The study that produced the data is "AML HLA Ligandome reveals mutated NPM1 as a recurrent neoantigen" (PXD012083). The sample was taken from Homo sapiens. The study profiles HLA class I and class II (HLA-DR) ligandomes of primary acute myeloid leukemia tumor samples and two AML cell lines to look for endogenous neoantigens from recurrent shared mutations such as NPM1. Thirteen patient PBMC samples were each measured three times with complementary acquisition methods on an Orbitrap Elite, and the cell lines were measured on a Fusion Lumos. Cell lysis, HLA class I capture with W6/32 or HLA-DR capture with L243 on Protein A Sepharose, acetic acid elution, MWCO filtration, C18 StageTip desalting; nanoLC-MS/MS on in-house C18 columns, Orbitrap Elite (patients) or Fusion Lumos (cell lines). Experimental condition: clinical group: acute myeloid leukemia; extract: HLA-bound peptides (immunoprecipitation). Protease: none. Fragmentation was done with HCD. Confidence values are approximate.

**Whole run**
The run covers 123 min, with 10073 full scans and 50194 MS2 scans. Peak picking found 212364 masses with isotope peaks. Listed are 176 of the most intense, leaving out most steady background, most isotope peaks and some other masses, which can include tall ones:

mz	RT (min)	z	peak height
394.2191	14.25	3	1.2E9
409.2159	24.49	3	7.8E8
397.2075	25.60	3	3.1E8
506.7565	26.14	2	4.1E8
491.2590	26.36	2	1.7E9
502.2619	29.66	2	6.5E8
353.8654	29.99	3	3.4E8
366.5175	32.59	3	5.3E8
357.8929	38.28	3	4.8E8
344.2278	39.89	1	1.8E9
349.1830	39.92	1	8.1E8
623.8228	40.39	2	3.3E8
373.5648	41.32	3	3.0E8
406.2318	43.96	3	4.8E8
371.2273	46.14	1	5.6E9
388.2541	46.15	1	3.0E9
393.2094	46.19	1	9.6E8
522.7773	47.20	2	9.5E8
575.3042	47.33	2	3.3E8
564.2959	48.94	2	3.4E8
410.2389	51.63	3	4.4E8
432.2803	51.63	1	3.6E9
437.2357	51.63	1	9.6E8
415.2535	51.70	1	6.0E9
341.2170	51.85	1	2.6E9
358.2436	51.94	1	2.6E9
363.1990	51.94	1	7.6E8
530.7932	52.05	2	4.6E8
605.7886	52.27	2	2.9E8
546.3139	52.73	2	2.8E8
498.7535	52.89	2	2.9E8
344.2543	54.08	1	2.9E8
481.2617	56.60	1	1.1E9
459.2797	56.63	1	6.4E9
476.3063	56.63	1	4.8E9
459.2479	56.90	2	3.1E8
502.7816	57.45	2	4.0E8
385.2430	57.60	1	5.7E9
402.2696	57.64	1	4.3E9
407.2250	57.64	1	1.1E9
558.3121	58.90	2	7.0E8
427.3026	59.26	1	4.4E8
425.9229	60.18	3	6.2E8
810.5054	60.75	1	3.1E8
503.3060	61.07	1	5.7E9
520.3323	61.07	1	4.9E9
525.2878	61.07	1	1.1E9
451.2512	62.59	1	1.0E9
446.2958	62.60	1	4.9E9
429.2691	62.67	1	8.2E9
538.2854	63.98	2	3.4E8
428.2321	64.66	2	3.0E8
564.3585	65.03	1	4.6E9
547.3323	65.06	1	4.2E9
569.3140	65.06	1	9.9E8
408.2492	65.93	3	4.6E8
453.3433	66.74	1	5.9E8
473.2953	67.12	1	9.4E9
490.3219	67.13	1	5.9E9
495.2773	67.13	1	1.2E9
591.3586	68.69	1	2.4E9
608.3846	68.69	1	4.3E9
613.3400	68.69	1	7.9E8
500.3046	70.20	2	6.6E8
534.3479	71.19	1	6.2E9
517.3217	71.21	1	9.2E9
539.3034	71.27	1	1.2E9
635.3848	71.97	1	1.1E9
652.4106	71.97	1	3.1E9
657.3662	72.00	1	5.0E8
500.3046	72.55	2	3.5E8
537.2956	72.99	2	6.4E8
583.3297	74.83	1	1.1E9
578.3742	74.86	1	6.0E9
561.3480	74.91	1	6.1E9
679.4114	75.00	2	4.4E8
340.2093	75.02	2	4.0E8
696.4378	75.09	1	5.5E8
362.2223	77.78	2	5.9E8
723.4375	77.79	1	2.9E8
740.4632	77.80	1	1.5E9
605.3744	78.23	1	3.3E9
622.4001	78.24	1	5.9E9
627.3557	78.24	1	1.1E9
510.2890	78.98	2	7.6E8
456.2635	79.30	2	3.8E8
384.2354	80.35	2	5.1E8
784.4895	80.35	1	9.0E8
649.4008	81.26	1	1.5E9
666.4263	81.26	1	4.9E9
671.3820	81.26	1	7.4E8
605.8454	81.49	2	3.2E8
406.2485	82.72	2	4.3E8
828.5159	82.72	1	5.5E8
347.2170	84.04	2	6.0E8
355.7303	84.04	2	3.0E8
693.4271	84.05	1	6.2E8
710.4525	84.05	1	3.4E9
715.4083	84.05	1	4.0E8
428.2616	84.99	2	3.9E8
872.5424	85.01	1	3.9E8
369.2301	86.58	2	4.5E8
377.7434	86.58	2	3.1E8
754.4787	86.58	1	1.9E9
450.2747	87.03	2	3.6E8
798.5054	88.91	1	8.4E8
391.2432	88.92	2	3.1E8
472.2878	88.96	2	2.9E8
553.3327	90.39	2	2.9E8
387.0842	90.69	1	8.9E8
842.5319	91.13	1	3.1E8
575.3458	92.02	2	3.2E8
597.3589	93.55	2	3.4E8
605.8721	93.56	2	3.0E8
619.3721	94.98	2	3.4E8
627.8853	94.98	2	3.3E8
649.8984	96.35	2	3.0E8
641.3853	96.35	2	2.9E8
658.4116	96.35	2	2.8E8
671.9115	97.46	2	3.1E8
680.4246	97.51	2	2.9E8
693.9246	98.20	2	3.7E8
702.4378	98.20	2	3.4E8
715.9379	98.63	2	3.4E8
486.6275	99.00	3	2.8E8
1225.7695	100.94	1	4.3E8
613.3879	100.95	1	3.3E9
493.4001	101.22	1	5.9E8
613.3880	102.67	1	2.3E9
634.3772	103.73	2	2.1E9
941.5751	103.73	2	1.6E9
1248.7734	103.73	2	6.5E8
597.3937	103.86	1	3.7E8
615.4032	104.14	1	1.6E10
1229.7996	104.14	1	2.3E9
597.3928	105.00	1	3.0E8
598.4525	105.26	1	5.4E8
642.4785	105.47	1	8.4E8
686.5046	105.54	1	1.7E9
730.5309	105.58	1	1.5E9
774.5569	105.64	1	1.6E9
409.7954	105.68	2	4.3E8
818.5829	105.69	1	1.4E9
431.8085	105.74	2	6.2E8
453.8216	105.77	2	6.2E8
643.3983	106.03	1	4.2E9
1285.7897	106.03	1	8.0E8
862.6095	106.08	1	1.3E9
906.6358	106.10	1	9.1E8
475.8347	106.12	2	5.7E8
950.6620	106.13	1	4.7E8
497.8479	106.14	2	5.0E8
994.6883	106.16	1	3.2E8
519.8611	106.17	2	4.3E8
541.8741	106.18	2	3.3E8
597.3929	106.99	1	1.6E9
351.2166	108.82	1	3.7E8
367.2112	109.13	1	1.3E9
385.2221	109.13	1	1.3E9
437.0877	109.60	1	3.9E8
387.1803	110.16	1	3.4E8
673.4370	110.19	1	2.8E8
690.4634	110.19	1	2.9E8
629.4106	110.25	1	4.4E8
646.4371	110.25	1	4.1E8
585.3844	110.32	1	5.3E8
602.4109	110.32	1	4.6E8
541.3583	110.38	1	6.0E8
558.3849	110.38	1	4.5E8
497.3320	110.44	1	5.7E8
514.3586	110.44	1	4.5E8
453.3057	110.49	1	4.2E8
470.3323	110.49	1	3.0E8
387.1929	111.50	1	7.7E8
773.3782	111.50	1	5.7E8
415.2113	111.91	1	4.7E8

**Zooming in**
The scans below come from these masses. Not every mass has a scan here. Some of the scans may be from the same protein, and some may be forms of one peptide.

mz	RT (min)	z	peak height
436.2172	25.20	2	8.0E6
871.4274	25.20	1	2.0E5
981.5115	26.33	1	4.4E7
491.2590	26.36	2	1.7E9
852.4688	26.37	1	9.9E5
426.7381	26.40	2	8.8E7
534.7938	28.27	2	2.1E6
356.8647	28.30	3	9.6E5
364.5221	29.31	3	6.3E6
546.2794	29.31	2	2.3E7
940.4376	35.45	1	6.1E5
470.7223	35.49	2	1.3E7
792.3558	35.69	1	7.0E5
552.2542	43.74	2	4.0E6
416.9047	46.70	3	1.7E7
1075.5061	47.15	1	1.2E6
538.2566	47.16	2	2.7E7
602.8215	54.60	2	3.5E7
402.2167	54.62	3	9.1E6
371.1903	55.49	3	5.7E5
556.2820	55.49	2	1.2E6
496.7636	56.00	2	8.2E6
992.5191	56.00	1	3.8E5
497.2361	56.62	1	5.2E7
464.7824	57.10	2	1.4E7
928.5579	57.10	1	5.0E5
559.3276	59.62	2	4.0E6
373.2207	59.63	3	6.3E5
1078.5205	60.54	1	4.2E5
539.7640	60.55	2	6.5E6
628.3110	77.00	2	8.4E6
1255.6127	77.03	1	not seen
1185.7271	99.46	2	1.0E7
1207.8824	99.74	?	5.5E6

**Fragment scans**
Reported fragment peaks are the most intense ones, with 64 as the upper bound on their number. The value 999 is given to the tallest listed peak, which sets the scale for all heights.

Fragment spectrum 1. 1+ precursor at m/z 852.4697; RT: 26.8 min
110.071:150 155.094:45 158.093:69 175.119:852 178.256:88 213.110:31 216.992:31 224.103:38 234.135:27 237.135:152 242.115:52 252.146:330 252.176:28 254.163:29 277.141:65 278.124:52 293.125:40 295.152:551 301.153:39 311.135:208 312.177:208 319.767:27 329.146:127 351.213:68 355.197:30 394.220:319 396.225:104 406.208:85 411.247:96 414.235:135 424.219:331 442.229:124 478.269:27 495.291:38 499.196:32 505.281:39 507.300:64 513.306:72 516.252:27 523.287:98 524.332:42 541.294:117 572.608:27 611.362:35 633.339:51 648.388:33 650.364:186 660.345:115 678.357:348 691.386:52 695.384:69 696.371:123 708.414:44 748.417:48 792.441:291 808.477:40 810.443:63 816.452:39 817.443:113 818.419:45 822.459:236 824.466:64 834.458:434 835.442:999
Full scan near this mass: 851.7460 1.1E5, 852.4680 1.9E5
Candidate: SGPSIVHR, 99%
Fragment assignments: 175.119 (y1), 312.177 (y2), 411.247 (y3), 524.332 (y4), 611.362 (y5), 708.414 (y6), 242.115 (b3), 329.146 (b4), 442.229 (b5), 541.294 (b6), 678.357 (b7), 507.300 (y4-NH3), 691.386 (y6-NH3), 748.417 (y7-NH3), 311.135 (b4-H2O), 424.219 (b5-H2O), 523.287 (b6-H2O), 660.345 (b7-H2O), 301.153 (a4), 414.235 (a5), 513.306 (a6), 650.364 (a7), 834.458 (p-H2O), 835.442 (p-NH3), 237.135 (int. VH), 355.197 (int. GPSI), 110.071 (immonium H)

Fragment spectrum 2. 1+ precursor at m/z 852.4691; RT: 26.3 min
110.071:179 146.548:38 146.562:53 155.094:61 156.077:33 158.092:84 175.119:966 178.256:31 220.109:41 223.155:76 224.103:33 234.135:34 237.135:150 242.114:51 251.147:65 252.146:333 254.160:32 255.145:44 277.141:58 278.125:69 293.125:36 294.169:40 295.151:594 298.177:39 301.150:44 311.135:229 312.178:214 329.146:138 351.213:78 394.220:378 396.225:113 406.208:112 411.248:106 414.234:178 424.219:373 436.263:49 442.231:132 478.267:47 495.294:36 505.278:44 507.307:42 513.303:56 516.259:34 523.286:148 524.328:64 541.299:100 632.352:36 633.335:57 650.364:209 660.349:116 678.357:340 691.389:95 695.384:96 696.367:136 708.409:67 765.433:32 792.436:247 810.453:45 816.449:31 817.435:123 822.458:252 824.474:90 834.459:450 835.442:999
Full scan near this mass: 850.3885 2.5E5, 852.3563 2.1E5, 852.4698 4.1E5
Same precursor as scan 1. Recurring here: scan 1's b5, b6, b7, y1, y2, y3, y4 and y6.
Candidate: SGPSIVHR, 99%
Fragment assignments: 175.119 (y1), 312.178 (y2), 411.248 (y3), 524.328 (y4), 708.409 (y6), 765.433 (y7), 242.114 (b3), 329.146 (b4), 442.231 (b5), 541.299 (b6), 678.357 (b7), 294.169 (y2-H2O), 507.307 (y4-NH3), 691.389 (y6-NH3), 311.135 (b4-H2O), 424.219 (b5-H2O), 523.286 (b6-H2O), 660.349 (b7-H2O), 301.150 (a4), 414.234 (a5), 513.303 (a6), 650.364 (a7), 834.459 (p-H2O), 835.442 (p-NH3), 237.135 (int. VH), 298.177 (int. PSI), 110.071 (immonium H)

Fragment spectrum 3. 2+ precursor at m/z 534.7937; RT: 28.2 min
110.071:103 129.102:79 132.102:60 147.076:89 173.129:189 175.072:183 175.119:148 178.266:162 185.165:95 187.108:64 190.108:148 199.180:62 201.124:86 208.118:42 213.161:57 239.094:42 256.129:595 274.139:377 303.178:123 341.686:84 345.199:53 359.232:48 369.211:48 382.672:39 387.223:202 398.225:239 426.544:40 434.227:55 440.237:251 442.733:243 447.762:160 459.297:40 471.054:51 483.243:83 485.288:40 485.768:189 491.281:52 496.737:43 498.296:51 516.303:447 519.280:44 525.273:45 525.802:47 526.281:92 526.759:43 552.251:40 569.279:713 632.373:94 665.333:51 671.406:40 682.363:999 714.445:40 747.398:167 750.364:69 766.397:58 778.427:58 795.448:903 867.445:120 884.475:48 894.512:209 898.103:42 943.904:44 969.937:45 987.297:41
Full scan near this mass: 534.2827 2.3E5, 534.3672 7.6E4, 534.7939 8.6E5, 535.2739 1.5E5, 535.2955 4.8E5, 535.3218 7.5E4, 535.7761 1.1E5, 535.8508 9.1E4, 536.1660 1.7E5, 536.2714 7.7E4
Candidate: SSVLIEHQR, 99%
Fragment assignments: 175.119 (y1), 303.178 (y2), 440.237 (y3), 569.279 (y4), 682.363 (y5), 341.686 (y5 2+), 795.448 (y6), 398.225 (y6 2+), 894.512 (y7), 447.762 (y7 2+), 491.281 (y8 2+), 175.072 (b2), 274.139 (b3), 387.223 (b4), 552.251 (y4-NH3), 665.333 (y5-NH3), 778.427 (y6-NH3), 256.129 (b3-H2O), 369.211 (b4-H2O), 147.076 (a2), 359.232 (a4), 526.281 (p-NH3 2+), 185.165 (int. VL-CO), 187.108 (int. SV), 213.161 (int. VL), 110.071 (immonium H)

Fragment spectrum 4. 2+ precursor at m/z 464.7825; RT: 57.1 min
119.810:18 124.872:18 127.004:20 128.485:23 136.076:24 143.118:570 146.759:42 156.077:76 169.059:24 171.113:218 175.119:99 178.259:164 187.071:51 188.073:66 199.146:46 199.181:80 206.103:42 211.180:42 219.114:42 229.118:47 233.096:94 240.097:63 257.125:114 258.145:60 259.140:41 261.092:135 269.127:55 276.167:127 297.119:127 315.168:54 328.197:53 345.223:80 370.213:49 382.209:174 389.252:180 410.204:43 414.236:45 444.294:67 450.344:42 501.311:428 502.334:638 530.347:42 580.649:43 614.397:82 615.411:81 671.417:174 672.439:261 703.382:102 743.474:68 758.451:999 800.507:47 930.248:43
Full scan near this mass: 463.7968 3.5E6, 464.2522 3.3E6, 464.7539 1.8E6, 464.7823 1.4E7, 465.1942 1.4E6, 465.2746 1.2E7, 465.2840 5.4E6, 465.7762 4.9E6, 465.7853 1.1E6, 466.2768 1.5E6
Candidate: AVSGLGVIGR, 99%
Fragment assignments: 175.119 (y1), 345.223 (y3), 444.294 (y4), 501.311 (y5), 614.397 (y6), 671.417 (y7), 758.451 (y8), 171.113 (b2), 258.145 (b3), 315.168 (b4), 328.197 (y3-NH3), 143.118 (a2)

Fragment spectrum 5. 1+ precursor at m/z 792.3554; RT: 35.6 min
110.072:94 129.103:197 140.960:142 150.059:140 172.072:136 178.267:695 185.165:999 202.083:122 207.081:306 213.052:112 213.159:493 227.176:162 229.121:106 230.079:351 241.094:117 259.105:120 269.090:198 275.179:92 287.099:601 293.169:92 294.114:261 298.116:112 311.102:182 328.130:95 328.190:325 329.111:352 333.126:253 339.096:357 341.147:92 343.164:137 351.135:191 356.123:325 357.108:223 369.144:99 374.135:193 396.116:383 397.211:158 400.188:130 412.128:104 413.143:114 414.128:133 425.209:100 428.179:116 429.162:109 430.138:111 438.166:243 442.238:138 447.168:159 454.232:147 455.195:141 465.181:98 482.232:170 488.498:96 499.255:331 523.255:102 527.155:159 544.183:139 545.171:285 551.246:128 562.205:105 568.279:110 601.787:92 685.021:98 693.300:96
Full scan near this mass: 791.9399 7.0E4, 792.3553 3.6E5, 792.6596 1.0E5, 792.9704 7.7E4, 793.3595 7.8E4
Candidate: VIDNGSGM, 99%
Fragment assignments: 150.059 (y1), 207.081 (y2), 294.114 (y3), 351.135 (y4), 465.181 (y5), 693.300 (y7), 213.159 (b2), 328.190 (b3), 442.238 (b4), 499.255 (b5), 333.126 (y4-H2O), 447.168 (y5-H2O), 562.205 (y6-H2O), 425.209 (b4-NH3), 482.232 (b5-NH3), 568.279 (b6-H2O), 185.165 (a2), 202.083 (int. GSG), 241.094 (int. NGS-H2O), 259.105 (int. NGS), 287.099 (int. DNG), 343.164 (int. IDN), 374.135 (int. DNGS), 400.188 (int. IDNG)

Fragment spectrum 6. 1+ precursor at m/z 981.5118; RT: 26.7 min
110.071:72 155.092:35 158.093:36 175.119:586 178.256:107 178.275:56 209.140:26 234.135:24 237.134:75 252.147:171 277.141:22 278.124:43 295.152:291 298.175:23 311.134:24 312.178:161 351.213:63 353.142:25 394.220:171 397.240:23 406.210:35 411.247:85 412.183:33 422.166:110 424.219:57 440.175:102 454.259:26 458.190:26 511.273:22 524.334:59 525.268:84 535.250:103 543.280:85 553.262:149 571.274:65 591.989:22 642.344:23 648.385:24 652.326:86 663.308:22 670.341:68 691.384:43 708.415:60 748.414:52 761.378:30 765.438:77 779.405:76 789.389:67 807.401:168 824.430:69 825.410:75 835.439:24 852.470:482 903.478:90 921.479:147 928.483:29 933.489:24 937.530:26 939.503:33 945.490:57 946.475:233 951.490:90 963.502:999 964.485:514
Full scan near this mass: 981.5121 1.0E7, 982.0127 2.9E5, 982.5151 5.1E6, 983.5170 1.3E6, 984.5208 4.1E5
Relative to scan 1, the neutral mass is about 129.04 Da heavier. Shared peaks include that scan's y1, y2, y3, y4 and y6. Moved by the same mass: that scan's b4 to 458.190 (b5 here), b5 to 571.274 (b6 here), b6 to 670.341 (b7 here), b7 to 807.401 (b8 here).
Candidate: ESGPSIVHR, 99%
Fragment assignments: 175.119 (y1), 312.178 (y2), 411.247 (y3), 524.334 (y4), 708.415 (y6), 765.438 (y7), 852.470 (y8), 458.190 (b5), 571.274 (b6), 670.341 (b7), 807.401 (b8), 691.384 (y6-NH3), 748.414 (y7-NH3), 835.439 (y8-NH3), 353.142 (b4-H2O), 440.175 (b5-H2O), 553.262 (b6-H2O), 652.326 (b7-H2O), 789.389 (b8-H2O), 543.280 (a6), 642.344 (a7), 779.405 (a8), 963.502 (p-H2O), 964.485 (p-NH3), 209.140 (int. VH-CO), 237.134 (int. VH), 298.175 (int. PSI), 110.071 (immonium H)

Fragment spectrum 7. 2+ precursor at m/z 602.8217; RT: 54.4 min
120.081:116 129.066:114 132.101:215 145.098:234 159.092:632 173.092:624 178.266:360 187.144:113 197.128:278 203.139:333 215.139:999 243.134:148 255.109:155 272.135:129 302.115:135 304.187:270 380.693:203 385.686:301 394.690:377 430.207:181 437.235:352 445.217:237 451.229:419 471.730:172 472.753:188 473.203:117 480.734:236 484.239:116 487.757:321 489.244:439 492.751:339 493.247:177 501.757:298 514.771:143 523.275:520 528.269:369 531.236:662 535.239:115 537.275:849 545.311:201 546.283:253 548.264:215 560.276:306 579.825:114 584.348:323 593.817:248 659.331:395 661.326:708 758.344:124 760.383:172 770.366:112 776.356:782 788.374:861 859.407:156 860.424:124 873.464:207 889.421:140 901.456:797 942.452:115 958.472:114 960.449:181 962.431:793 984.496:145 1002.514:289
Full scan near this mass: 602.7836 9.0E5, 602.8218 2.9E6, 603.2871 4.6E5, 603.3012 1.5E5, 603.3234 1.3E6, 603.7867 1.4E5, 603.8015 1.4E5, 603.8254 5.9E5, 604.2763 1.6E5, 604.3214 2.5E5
Candidate: DRMQKEITAL, 99%
Fragment assignments: 132.101 (y1), 203.139 (y2), 304.187 (y3), 545.311 (y9 2+), 272.135 (b2), 531.236 (b4), 659.331 (b5), 788.374 (b6), 394.690 (b6 2+), 901.456 (b7), 451.229 (b7 2+), 1002.514 (b8), 501.757 (b8 2+), 537.275 (b9 2+), 255.109 (b2-NH3), 770.366 (b6-H2O), 385.686 (b6-H2O 2+), 984.496 (b8-H2O), 492.751 (b8-H2O 2+), 493.247 (b8-NH3 2+), 528.269 (b9-H2O 2+), 760.383 (a6), 873.464 (a7), 593.817 (p-H2O 2+)

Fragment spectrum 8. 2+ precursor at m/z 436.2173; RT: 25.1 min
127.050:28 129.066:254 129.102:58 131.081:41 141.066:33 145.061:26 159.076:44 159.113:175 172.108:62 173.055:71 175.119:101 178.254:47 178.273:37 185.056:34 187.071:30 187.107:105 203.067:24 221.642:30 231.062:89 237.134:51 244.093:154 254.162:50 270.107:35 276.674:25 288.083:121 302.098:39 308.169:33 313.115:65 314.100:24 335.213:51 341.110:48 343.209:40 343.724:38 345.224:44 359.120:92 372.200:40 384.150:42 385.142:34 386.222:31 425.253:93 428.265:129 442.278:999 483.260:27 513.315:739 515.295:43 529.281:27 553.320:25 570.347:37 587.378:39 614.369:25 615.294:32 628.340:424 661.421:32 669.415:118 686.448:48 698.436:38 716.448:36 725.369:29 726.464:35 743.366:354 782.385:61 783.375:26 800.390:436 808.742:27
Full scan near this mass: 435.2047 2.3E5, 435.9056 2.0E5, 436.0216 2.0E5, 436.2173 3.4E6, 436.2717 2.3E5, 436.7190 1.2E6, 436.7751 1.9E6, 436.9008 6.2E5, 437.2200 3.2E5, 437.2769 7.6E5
Candidate: AGDDAPRAV, 99%
Fragment assignments: 345.224 (y3), 442.278 (y4), 221.642 (y4 2+), 513.315 (y5), 628.340 (y6), 743.366 (y7), 800.390 (y8), 129.066 (b2), 244.093 (b3), 359.120 (b4), 425.253 (y4-NH3), 782.385 (y8-H2O), 341.110 (b4-H2O), 145.061 (int. GD-CO), 159.076 (int. DA-CO), 173.055 (int. GD), 187.071 (int. DA), 203.067 (int. DD-CO), 231.062 (int. DD), 254.162 (int. PR), 288.083 (int. GDD), 302.098 (int. DDA)

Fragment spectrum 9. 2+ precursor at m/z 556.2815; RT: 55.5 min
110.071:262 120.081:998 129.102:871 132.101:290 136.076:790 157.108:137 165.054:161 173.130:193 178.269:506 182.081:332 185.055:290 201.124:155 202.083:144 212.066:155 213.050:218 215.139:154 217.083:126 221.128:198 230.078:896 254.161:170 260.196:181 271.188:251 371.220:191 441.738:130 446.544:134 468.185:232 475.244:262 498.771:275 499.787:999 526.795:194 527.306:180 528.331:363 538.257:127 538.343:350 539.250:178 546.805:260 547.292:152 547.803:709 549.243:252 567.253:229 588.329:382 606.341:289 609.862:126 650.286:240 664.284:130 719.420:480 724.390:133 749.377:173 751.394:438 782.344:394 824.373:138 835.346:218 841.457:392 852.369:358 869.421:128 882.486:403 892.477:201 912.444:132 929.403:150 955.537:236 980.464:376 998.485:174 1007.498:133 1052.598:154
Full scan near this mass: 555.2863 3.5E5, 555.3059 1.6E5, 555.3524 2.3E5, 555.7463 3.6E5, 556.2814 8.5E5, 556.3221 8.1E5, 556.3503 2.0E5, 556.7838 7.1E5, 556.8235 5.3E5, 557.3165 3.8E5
Candidate: DNYIRSCKL, 98%
Fragment assignments: 132.101 (y1), 260.196 (y2), 606.341 (y5), 719.420 (y6), 882.486 (y7), 498.771 (y8 2+), 230.078 (b2), 852.369 (b7), 980.464 (b8), 588.329 (y5-H2O), 212.066 (b2-H2O), 213.050 (b2-NH3), 835.346 (b7-NH3), 202.083 (a2), 824.373 (a7), 475.244 (int. RSCK), 136.076 (immonium Y)

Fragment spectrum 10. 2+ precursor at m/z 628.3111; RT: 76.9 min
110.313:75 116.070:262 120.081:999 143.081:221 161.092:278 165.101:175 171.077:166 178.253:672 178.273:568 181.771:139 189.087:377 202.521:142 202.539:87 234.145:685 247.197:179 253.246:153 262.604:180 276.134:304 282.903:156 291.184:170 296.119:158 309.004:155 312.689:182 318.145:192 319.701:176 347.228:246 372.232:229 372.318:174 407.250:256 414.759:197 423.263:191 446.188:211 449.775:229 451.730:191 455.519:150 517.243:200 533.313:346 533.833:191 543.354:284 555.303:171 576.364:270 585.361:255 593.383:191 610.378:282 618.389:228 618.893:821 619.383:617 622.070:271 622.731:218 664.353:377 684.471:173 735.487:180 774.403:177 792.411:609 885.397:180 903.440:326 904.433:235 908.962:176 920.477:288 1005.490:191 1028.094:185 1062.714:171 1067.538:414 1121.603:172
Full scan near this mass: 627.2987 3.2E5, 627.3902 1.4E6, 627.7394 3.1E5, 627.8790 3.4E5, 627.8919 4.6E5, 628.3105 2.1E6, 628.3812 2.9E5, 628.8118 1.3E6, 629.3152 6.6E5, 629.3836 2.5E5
Candidate: STFQQMWISK, 99%
Fragment assignments: 234.145 (y2), 347.228 (y3), 533.313 (y4), 664.353 (y5), 792.411 (y6), 920.477 (y7), 1067.538 (y8), 189.087 (b2), 774.403 (y6-H2O), 903.440 (y7-NH3), 451.730 (y7-H2O 2+), 171.077 (b2-H2O), 318.145 (b3-H2O), 161.092 (a2), 446.188 (int. QMW), 120.081 (immonium F)

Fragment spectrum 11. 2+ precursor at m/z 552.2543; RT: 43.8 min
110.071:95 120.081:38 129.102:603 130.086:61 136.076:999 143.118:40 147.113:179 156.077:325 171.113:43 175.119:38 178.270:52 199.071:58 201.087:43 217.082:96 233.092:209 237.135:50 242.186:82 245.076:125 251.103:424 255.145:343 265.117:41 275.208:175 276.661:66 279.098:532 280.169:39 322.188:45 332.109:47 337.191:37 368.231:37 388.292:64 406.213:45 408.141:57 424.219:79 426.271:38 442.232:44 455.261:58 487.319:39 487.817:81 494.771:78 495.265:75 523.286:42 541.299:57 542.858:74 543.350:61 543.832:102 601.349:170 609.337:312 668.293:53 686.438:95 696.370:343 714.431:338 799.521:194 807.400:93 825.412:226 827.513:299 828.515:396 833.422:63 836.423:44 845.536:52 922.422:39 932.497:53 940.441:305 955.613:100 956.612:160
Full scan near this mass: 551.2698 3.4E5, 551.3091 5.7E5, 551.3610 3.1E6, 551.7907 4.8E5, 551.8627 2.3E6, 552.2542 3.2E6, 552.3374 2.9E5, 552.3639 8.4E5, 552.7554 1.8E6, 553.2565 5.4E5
Candidate: YDESGPSIVH, 99%
Fragment assignments: 156.077 (y1), 255.145 (y2), 368.231 (y3), 455.261 (y4), 276.661 (y5 2+), 609.337 (y6), 696.370 (y7), 825.412 (y8), 940.441 (y9), 279.098 (b2), 408.141 (b3), 237.135 (y2-H2O), 807.400 (y8-H2O), 922.422 (y9-H2O), 251.103 (a2), 199.071 (int. ES-H2O), 217.082 (int. ES), 245.076 (int. DE), 332.109 (int. DES), 110.071 (immonium H), 136.076 (immonium Y)

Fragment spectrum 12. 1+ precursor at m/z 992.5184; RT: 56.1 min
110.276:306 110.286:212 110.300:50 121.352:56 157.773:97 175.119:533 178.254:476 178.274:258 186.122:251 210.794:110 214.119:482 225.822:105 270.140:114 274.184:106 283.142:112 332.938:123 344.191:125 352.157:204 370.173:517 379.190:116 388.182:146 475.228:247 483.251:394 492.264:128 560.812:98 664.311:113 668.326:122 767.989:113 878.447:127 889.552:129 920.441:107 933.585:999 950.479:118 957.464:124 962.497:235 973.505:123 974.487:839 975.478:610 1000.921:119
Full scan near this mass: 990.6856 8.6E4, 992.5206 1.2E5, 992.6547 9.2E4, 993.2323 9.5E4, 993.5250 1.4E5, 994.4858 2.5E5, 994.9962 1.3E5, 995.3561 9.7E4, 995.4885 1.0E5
Candidate: NVSSIMSVR, 99%
Fragment assignments: 175.119 (y1), 274.184 (y2), 492.264 (y4), 214.119 (b2), 388.182 (b4), 475.228 (y4-NH3), 370.173 (b4-H2O), 483.251 (b5-H2O), 186.122 (a2), 975.478 (p-NH3)

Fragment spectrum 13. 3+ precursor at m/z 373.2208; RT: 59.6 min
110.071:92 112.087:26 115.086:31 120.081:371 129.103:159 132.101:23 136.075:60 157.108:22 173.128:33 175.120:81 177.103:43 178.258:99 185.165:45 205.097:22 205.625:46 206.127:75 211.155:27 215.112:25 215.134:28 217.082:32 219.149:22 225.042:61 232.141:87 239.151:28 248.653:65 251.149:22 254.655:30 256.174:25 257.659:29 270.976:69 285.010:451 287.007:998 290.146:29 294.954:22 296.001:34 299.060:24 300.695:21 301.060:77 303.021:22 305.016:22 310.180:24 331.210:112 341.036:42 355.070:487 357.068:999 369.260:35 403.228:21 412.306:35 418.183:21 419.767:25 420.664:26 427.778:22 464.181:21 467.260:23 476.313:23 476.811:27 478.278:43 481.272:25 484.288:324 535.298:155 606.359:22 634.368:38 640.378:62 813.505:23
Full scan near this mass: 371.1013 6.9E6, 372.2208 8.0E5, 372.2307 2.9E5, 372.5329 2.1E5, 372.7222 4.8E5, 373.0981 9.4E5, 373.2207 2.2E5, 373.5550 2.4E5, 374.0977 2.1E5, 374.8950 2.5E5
Candidate: RVLDVGFVGR, 99%
Fragment assignments: 175.120 (y1), 232.141 (y2), 331.210 (y3), 478.278 (y4), 535.298 (y5), 634.368 (y6), 481.272 (y9 2+), 256.174 (b2), 369.260 (b3), 484.288 (b4), 640.378 (b6), 157.108 (y1-H2O), 215.112 (y2-NH3), 239.151 (b2-NH3), 120.081 (b2-NH3 2+), 467.260 (b4-NH3), 112.087 (immonium R-NH3)

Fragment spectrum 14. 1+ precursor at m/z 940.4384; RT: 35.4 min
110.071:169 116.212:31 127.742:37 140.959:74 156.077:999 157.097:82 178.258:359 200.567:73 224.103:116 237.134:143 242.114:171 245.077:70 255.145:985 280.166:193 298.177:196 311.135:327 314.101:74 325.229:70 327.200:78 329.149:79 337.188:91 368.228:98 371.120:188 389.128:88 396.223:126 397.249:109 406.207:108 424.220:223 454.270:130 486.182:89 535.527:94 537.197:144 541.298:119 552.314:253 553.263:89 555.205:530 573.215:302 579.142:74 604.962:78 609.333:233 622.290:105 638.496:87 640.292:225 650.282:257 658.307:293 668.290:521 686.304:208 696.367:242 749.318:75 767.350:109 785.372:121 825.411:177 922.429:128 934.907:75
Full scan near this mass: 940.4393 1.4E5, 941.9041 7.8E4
Relative to scan 11, the neutral mass is about 163.06 Da lighter. Recurring here: that scan's y1, y2, y3, y6, y7 and y8. Shifted by that mass: that scan's b3 to 245.077 (b2 here).
Candidate: DESGPSIVH, 99%
Fragment assignments: 156.077 (y1), 255.145 (y2), 368.228 (y3), 552.314 (y5), 609.333 (y6), 696.367 (y7), 825.411 (y8), 245.077 (b2), 389.128 (b4), 486.182 (b5), 573.215 (b6), 686.304 (b7), 785.372 (b8), 237.134 (y2-H2O), 371.120 (b4-H2O), 555.205 (b6-H2O), 668.290 (b7-H2O), 767.350 (b8-H2O), 658.307 (a7), 922.429 (p-H2O), 224.103 (int. SGP-H2O), 242.114 (int. SGP), 280.166 (int. PSI-H2O), 298.177 (int. PSI), 110.071 (immonium H)

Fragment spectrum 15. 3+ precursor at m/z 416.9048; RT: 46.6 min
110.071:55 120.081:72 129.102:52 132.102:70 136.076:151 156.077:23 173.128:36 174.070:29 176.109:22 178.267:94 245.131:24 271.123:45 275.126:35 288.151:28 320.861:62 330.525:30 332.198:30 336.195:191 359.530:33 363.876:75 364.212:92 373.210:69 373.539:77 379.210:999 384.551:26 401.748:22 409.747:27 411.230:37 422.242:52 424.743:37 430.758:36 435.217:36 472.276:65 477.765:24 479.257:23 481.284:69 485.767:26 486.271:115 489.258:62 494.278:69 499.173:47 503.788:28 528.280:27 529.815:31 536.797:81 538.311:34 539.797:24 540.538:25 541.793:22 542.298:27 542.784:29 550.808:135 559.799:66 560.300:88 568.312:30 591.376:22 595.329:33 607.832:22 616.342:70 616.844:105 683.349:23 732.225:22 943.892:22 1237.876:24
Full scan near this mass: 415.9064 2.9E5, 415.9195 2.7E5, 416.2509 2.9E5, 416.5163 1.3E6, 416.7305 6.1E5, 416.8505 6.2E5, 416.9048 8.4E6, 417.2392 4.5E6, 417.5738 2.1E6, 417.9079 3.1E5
Candidate: unidentified

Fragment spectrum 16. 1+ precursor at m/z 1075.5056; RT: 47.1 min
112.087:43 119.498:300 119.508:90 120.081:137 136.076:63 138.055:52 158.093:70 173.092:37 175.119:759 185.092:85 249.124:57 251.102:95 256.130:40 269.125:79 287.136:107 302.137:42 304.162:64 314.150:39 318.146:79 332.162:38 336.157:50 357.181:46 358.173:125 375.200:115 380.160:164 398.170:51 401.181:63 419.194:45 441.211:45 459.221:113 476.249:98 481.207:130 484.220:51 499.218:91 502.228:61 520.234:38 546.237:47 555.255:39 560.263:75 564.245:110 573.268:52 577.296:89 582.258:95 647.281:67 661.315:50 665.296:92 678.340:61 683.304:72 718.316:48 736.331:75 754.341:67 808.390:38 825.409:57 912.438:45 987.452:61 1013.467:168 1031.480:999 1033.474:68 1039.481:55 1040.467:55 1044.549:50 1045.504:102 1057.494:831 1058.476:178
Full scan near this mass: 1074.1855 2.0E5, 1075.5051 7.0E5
Candidate: YSFTTTAER, 99%
Fragment assignments: 175.119 (y1), 304.162 (y2), 375.200 (y3), 476.249 (y4), 577.296 (y5), 678.340 (y6), 825.409 (y7), 912.438 (y8), 251.102 (b2), 398.170 (b3), 499.218 (b4), 459.221 (y4-NH3), 560.263 (y5-NH3), 661.315 (y6-NH3), 808.390 (y7-NH3), 481.207 (b4-H2O), 582.258 (b5-H2O), 683.304 (b6-H2O), 754.341 (b7-H2O), 1057.494 (p-H2O), 1058.476 (p-NH3), 173.092 (int. TA), 249.124 (int. FT), 302.137 (int. TAE), 318.146 (int. SFT-H2O), 336.157 (int. SFT), 112.087 (immonium R-NH3), 120.081 (immonium F), 136.076 (immonium Y)

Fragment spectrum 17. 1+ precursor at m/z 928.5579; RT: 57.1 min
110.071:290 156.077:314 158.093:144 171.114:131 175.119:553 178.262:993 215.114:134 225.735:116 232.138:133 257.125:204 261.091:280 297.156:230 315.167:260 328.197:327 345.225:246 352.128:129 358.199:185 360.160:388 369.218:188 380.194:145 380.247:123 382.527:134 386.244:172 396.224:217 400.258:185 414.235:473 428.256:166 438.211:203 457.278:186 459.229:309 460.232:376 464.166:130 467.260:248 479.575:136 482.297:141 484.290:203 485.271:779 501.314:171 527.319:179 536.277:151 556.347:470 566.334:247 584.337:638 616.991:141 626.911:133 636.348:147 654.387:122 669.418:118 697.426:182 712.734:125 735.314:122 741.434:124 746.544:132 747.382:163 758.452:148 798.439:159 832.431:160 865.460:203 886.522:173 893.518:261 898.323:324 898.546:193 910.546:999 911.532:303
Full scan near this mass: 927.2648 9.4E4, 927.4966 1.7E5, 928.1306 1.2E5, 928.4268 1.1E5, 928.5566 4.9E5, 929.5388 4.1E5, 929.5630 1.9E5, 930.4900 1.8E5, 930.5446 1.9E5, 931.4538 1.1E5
Same neutral mass as scan 4, at another charge and at about the same time. Recurring here: that scan's b2, b4, y1, y3, y5 and y8.
Candidate: AVSGLGVIGR, 99%
Fragment assignments: 175.119 (y1), 232.138 (y2), 345.225 (y3), 501.314 (y5), 758.452 (y8), 171.114 (b2), 315.167 (b4), 428.256 (b5), 485.271 (b6), 584.337 (b7), 697.426 (b8), 484.290 (y5-NH3), 654.387 (y7-NH3), 741.434 (y8-NH3), 467.260 (b6-H2O), 566.334 (b7-H2O), 400.258 (a5), 457.278 (a6), 556.347 (a7), 910.546 (p-H2O), 911.532 (p-NH3)

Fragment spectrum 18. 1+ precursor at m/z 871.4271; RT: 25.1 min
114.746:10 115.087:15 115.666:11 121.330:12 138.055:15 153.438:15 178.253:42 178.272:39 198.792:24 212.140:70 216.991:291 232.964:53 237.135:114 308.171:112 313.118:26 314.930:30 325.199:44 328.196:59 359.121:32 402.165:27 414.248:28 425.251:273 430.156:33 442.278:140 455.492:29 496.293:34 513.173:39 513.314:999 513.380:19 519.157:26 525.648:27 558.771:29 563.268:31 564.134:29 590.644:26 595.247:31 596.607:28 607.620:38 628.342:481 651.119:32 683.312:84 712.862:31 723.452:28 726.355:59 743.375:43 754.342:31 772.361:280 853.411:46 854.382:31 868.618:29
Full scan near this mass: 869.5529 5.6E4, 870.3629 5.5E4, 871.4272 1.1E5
Same neutral mass as scan 8, at another charge and at about the same time. Recurring here: scan 8's b4, y4, y5, y6 and y7.
Candidate: AGDDAPRAV, 99%
Fragment assignments: 442.278 (y4), 513.314 (y5), 628.342 (y6), 743.375 (y7), 359.121 (b4), 430.156 (b5), 683.312 (b7), 754.342 (b8), 425.251 (y4-NH3), 496.293 (y5-NH3), 402.165 (a5), 726.355 (a8), 853.411 (p-H2O), 325.199 (int. APR)

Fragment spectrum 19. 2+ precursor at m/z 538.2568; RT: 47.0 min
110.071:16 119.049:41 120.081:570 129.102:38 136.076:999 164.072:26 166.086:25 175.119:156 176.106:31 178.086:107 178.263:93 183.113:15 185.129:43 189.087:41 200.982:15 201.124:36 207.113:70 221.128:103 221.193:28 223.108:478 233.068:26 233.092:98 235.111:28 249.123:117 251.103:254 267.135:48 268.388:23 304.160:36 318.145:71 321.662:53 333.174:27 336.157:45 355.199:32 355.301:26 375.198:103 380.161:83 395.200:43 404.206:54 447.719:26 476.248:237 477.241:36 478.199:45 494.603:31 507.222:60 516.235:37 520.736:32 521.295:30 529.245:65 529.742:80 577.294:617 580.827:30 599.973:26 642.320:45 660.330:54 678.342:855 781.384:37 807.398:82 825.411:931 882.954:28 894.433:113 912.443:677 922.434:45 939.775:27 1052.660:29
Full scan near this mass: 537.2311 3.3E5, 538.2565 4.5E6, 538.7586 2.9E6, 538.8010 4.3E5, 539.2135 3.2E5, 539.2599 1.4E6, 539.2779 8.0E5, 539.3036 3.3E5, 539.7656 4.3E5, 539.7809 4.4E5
Same neutral mass as scan 16, in a different charge state and at about the same time. Shared peaks include that scan's y1, y2, y3, y4, y5, y6, y7 and y8.
Candidate: YSFTTTAER, 99%
Fragment assignments: 175.119 (y1), 304.160 (y2), 375.198 (y3), 476.248 (y4), 577.294 (y5), 678.342 (y6), 825.411 (y7), 912.443 (y8), 251.103 (b2), 660.330 (y6-H2O), 807.398 (y7-H2O), 404.206 (y7-H2O 2+), 894.433 (y8-H2O), 447.719 (y8-H2O 2+), 233.092 (b2-H2O), 380.161 (b3-H2O), 223.108 (a2), 529.742 (p-NH3 2+), 221.128 (int. FT-CO), 249.123 (int. FT), 318.145 (int. SFT-H2O), 336.157 (int. SFT), 120.081 (immonium F), 136.076 (immonium Y)

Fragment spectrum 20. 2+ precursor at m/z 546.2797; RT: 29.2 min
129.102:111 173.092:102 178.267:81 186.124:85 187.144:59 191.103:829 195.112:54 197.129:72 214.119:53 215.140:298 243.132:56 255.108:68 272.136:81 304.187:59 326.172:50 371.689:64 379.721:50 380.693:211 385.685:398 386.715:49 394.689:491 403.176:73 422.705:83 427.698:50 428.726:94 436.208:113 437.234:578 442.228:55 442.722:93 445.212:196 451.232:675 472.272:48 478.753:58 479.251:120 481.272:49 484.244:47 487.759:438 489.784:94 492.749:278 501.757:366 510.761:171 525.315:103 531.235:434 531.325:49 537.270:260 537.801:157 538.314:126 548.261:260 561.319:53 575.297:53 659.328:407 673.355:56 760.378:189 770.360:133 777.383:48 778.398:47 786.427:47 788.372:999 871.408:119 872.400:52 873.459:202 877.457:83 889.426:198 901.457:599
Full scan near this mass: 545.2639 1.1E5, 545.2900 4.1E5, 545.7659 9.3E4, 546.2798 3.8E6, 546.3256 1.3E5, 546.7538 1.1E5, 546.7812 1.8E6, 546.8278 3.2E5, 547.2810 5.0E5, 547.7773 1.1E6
Against scan 7, the neutral mass is about 113.08 Da lighter. Recurring here: scan 7's b2, b4, b5, b6, b6 2+, b7, b7 2+ and b8 2+. Moved by the same mass: scan 7's y3 to 191.103 (y2 here).
Candidate: DRMQKEITA, 99%
Fragment assignments: 191.103 (y2), 304.187 (y3), 272.136 (b2), 403.176 (b3), 531.235 (b4), 659.328 (b5), 788.372 (b6), 394.689 (b6 2+), 901.457 (b7), 451.232 (b7 2+), 501.757 (b8 2+), 173.092 (y2-H2O), 255.108 (b2-NH3), 770.360 (b6-H2O), 385.685 (b6-H2O 2+), 442.228 (b7-H2O 2+), 442.722 (b7-NH3 2+), 492.749 (b8-H2O 2+), 760.378 (a6), 873.459 (a7), 537.270 (p-H2O 2+), 187.144 (int. IT-CO), 197.129 (int. IT-H2O), 215.140 (int. IT), 243.132 (int. EI)

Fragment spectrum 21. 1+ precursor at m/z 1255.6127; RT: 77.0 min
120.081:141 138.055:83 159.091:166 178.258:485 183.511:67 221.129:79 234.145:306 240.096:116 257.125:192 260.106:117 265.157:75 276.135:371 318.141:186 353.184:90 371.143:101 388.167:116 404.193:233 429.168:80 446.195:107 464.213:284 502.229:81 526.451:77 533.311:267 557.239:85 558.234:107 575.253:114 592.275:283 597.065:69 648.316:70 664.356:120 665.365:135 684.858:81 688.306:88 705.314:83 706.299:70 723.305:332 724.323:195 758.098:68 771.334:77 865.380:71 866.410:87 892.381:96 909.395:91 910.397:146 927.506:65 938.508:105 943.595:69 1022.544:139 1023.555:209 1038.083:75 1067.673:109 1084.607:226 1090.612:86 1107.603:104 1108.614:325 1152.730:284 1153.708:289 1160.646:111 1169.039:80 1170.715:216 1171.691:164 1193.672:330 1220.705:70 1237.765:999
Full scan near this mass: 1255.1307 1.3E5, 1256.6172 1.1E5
Same neutral mass as scan 10, in a different charge state and at about the same time. Recurring here: scan 10's y2, y4 and y5.
Candidate: STFQQMWISK, 99%
Fragment assignments: 234.145 (y2), 533.311 (y4), 664.356 (y5), 464.213 (b4), 592.275 (b5), 723.305 (b6), 909.395 (b7), 575.253 (b5-NH3), 705.314 (b6-H2O), 706.299 (b6-NH3), 892.381 (b7-NH3), 388.167 (int. QQM), 404.193 (int. FQQ), 120.081 (immonium F), 159.091 (immonium W)

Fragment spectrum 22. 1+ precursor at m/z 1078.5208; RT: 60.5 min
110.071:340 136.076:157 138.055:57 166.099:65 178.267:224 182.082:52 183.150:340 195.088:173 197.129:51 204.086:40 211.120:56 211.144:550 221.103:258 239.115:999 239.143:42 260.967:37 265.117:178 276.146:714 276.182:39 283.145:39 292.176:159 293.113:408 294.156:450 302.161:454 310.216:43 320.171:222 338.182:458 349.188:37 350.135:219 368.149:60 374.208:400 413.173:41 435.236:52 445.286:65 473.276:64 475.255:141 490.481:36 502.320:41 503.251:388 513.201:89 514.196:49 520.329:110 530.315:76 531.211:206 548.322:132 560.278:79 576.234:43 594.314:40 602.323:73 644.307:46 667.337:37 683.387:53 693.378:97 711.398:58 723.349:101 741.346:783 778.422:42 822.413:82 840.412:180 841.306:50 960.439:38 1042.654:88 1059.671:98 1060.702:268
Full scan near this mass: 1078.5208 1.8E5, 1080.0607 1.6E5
Candidate: HTVPIYEGY, 99%
Fragment assignments: 182.082 (y1), 368.149 (y3), 531.211 (y4), 741.346 (y6), 239.115 (b2), 338.182 (b3), 435.236 (b4), 548.322 (b5), 350.135 (y3-H2O), 513.201 (y4-H2O), 530.315 (b5-H2O), 693.378 (b6-H2O), 822.413 (b7-H2O), 211.120 (a2), 520.329 (a5), 310.216 (int. VPI), 374.208 (int. PIY), 473.276 (int. VPIY), 503.251 (int. PIYE), 560.278 (int. PIYEG), 110.071 (immonium H), 136.076 (immonium Y)

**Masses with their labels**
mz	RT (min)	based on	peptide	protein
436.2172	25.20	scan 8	AGDDAPRAV	ACTG1 (or a close relative)
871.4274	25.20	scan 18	AGDDAPRAV	ACTG1 (or a close relative)
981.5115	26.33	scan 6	ESGPSIVHR	ACTG1 (or a close relative)
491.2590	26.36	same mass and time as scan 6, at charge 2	ESGPSIVHR	ACTG1 (or a close relative)
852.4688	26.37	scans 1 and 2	SGPSIVHR	ACTG1 (or a close relative)
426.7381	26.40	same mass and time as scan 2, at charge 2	SGPSIVHR	ACTG1 (or a close relative)
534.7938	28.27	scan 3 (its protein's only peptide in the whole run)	SSVLIEHQR	GLI4 (or a close relative) (rests on one peptide)
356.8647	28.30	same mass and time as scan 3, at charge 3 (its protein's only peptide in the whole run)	SSVLIEHQR	GLI4 (or a close relative) (rests on one peptide)
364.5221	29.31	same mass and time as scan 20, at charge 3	DRMQKEITA	ACTG1 (or a close relative)
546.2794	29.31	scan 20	DRMQKEITA	ACTG1 (or a close relative)
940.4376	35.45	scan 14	DESGPSIVH	ACTG1 (or a close relative)
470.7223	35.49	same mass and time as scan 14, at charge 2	DESGPSIVH	ACTG1 (or a close relative)
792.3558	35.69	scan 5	VIDNGSGM	ACTG1 (or a close relative)
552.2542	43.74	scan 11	YDESGPSIVH	ACTG1 (or a close relative)
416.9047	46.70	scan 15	unlabelled	-
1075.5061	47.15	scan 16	YSFTTTAER	ACTG1 (or a close relative)
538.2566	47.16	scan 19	YSFTTTAER	ACTG1 (or a close relative)
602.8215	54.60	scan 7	DRMQKEITAL	ACTG1 (or a close relative)
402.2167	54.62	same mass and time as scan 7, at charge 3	DRMQKEITAL	ACTG1 (or a close relative)
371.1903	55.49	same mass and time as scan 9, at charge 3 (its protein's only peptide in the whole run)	DNYIRSCKL	TLE1 (or a close relative) (rests on one peptide)
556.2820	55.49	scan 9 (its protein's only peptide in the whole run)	DNYIRSCKL	TLE1 (or a close relative) (rests on one peptide)
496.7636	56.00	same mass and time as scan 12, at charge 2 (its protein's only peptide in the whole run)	NVSSIMSVR	CBR1 (rests on one peptide)
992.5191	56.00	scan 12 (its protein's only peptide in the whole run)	NVSSIMSVR	CBR1 (rests on one peptide)
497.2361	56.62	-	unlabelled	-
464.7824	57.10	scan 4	AVSGLGVIGR	TOP2B
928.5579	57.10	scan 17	AVSGLGVIGR	TOP2B
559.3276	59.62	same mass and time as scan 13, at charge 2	RVLDVGFVGR	TIMM29
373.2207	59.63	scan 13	RVLDVGFVGR	TIMM29
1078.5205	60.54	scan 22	HTVPIYEGY	ACTG1 (or a close relative)
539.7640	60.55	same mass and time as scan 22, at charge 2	HTVPIYEGY	ACTG1 (or a close relative)
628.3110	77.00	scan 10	STFQQMWISK	ACTG1 (or a close relative)
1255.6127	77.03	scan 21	STFQQMWISK	ACTG1 (or a close relative)
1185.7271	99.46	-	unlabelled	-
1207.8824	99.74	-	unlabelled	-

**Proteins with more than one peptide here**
- Scans 1, 2, 5, 6, 7, 8, 10, 11, 14, 16, 18, 19, 20, 21 and 22: 11 peptides of Actin, cytoplasmic 2 (ACTG1, P63261). These scans cover residues 9-16, 22-30, 161-169, 198-206, 311-320, 350-359 and 362-372 of its 375 residues. Each could also come from a close relative.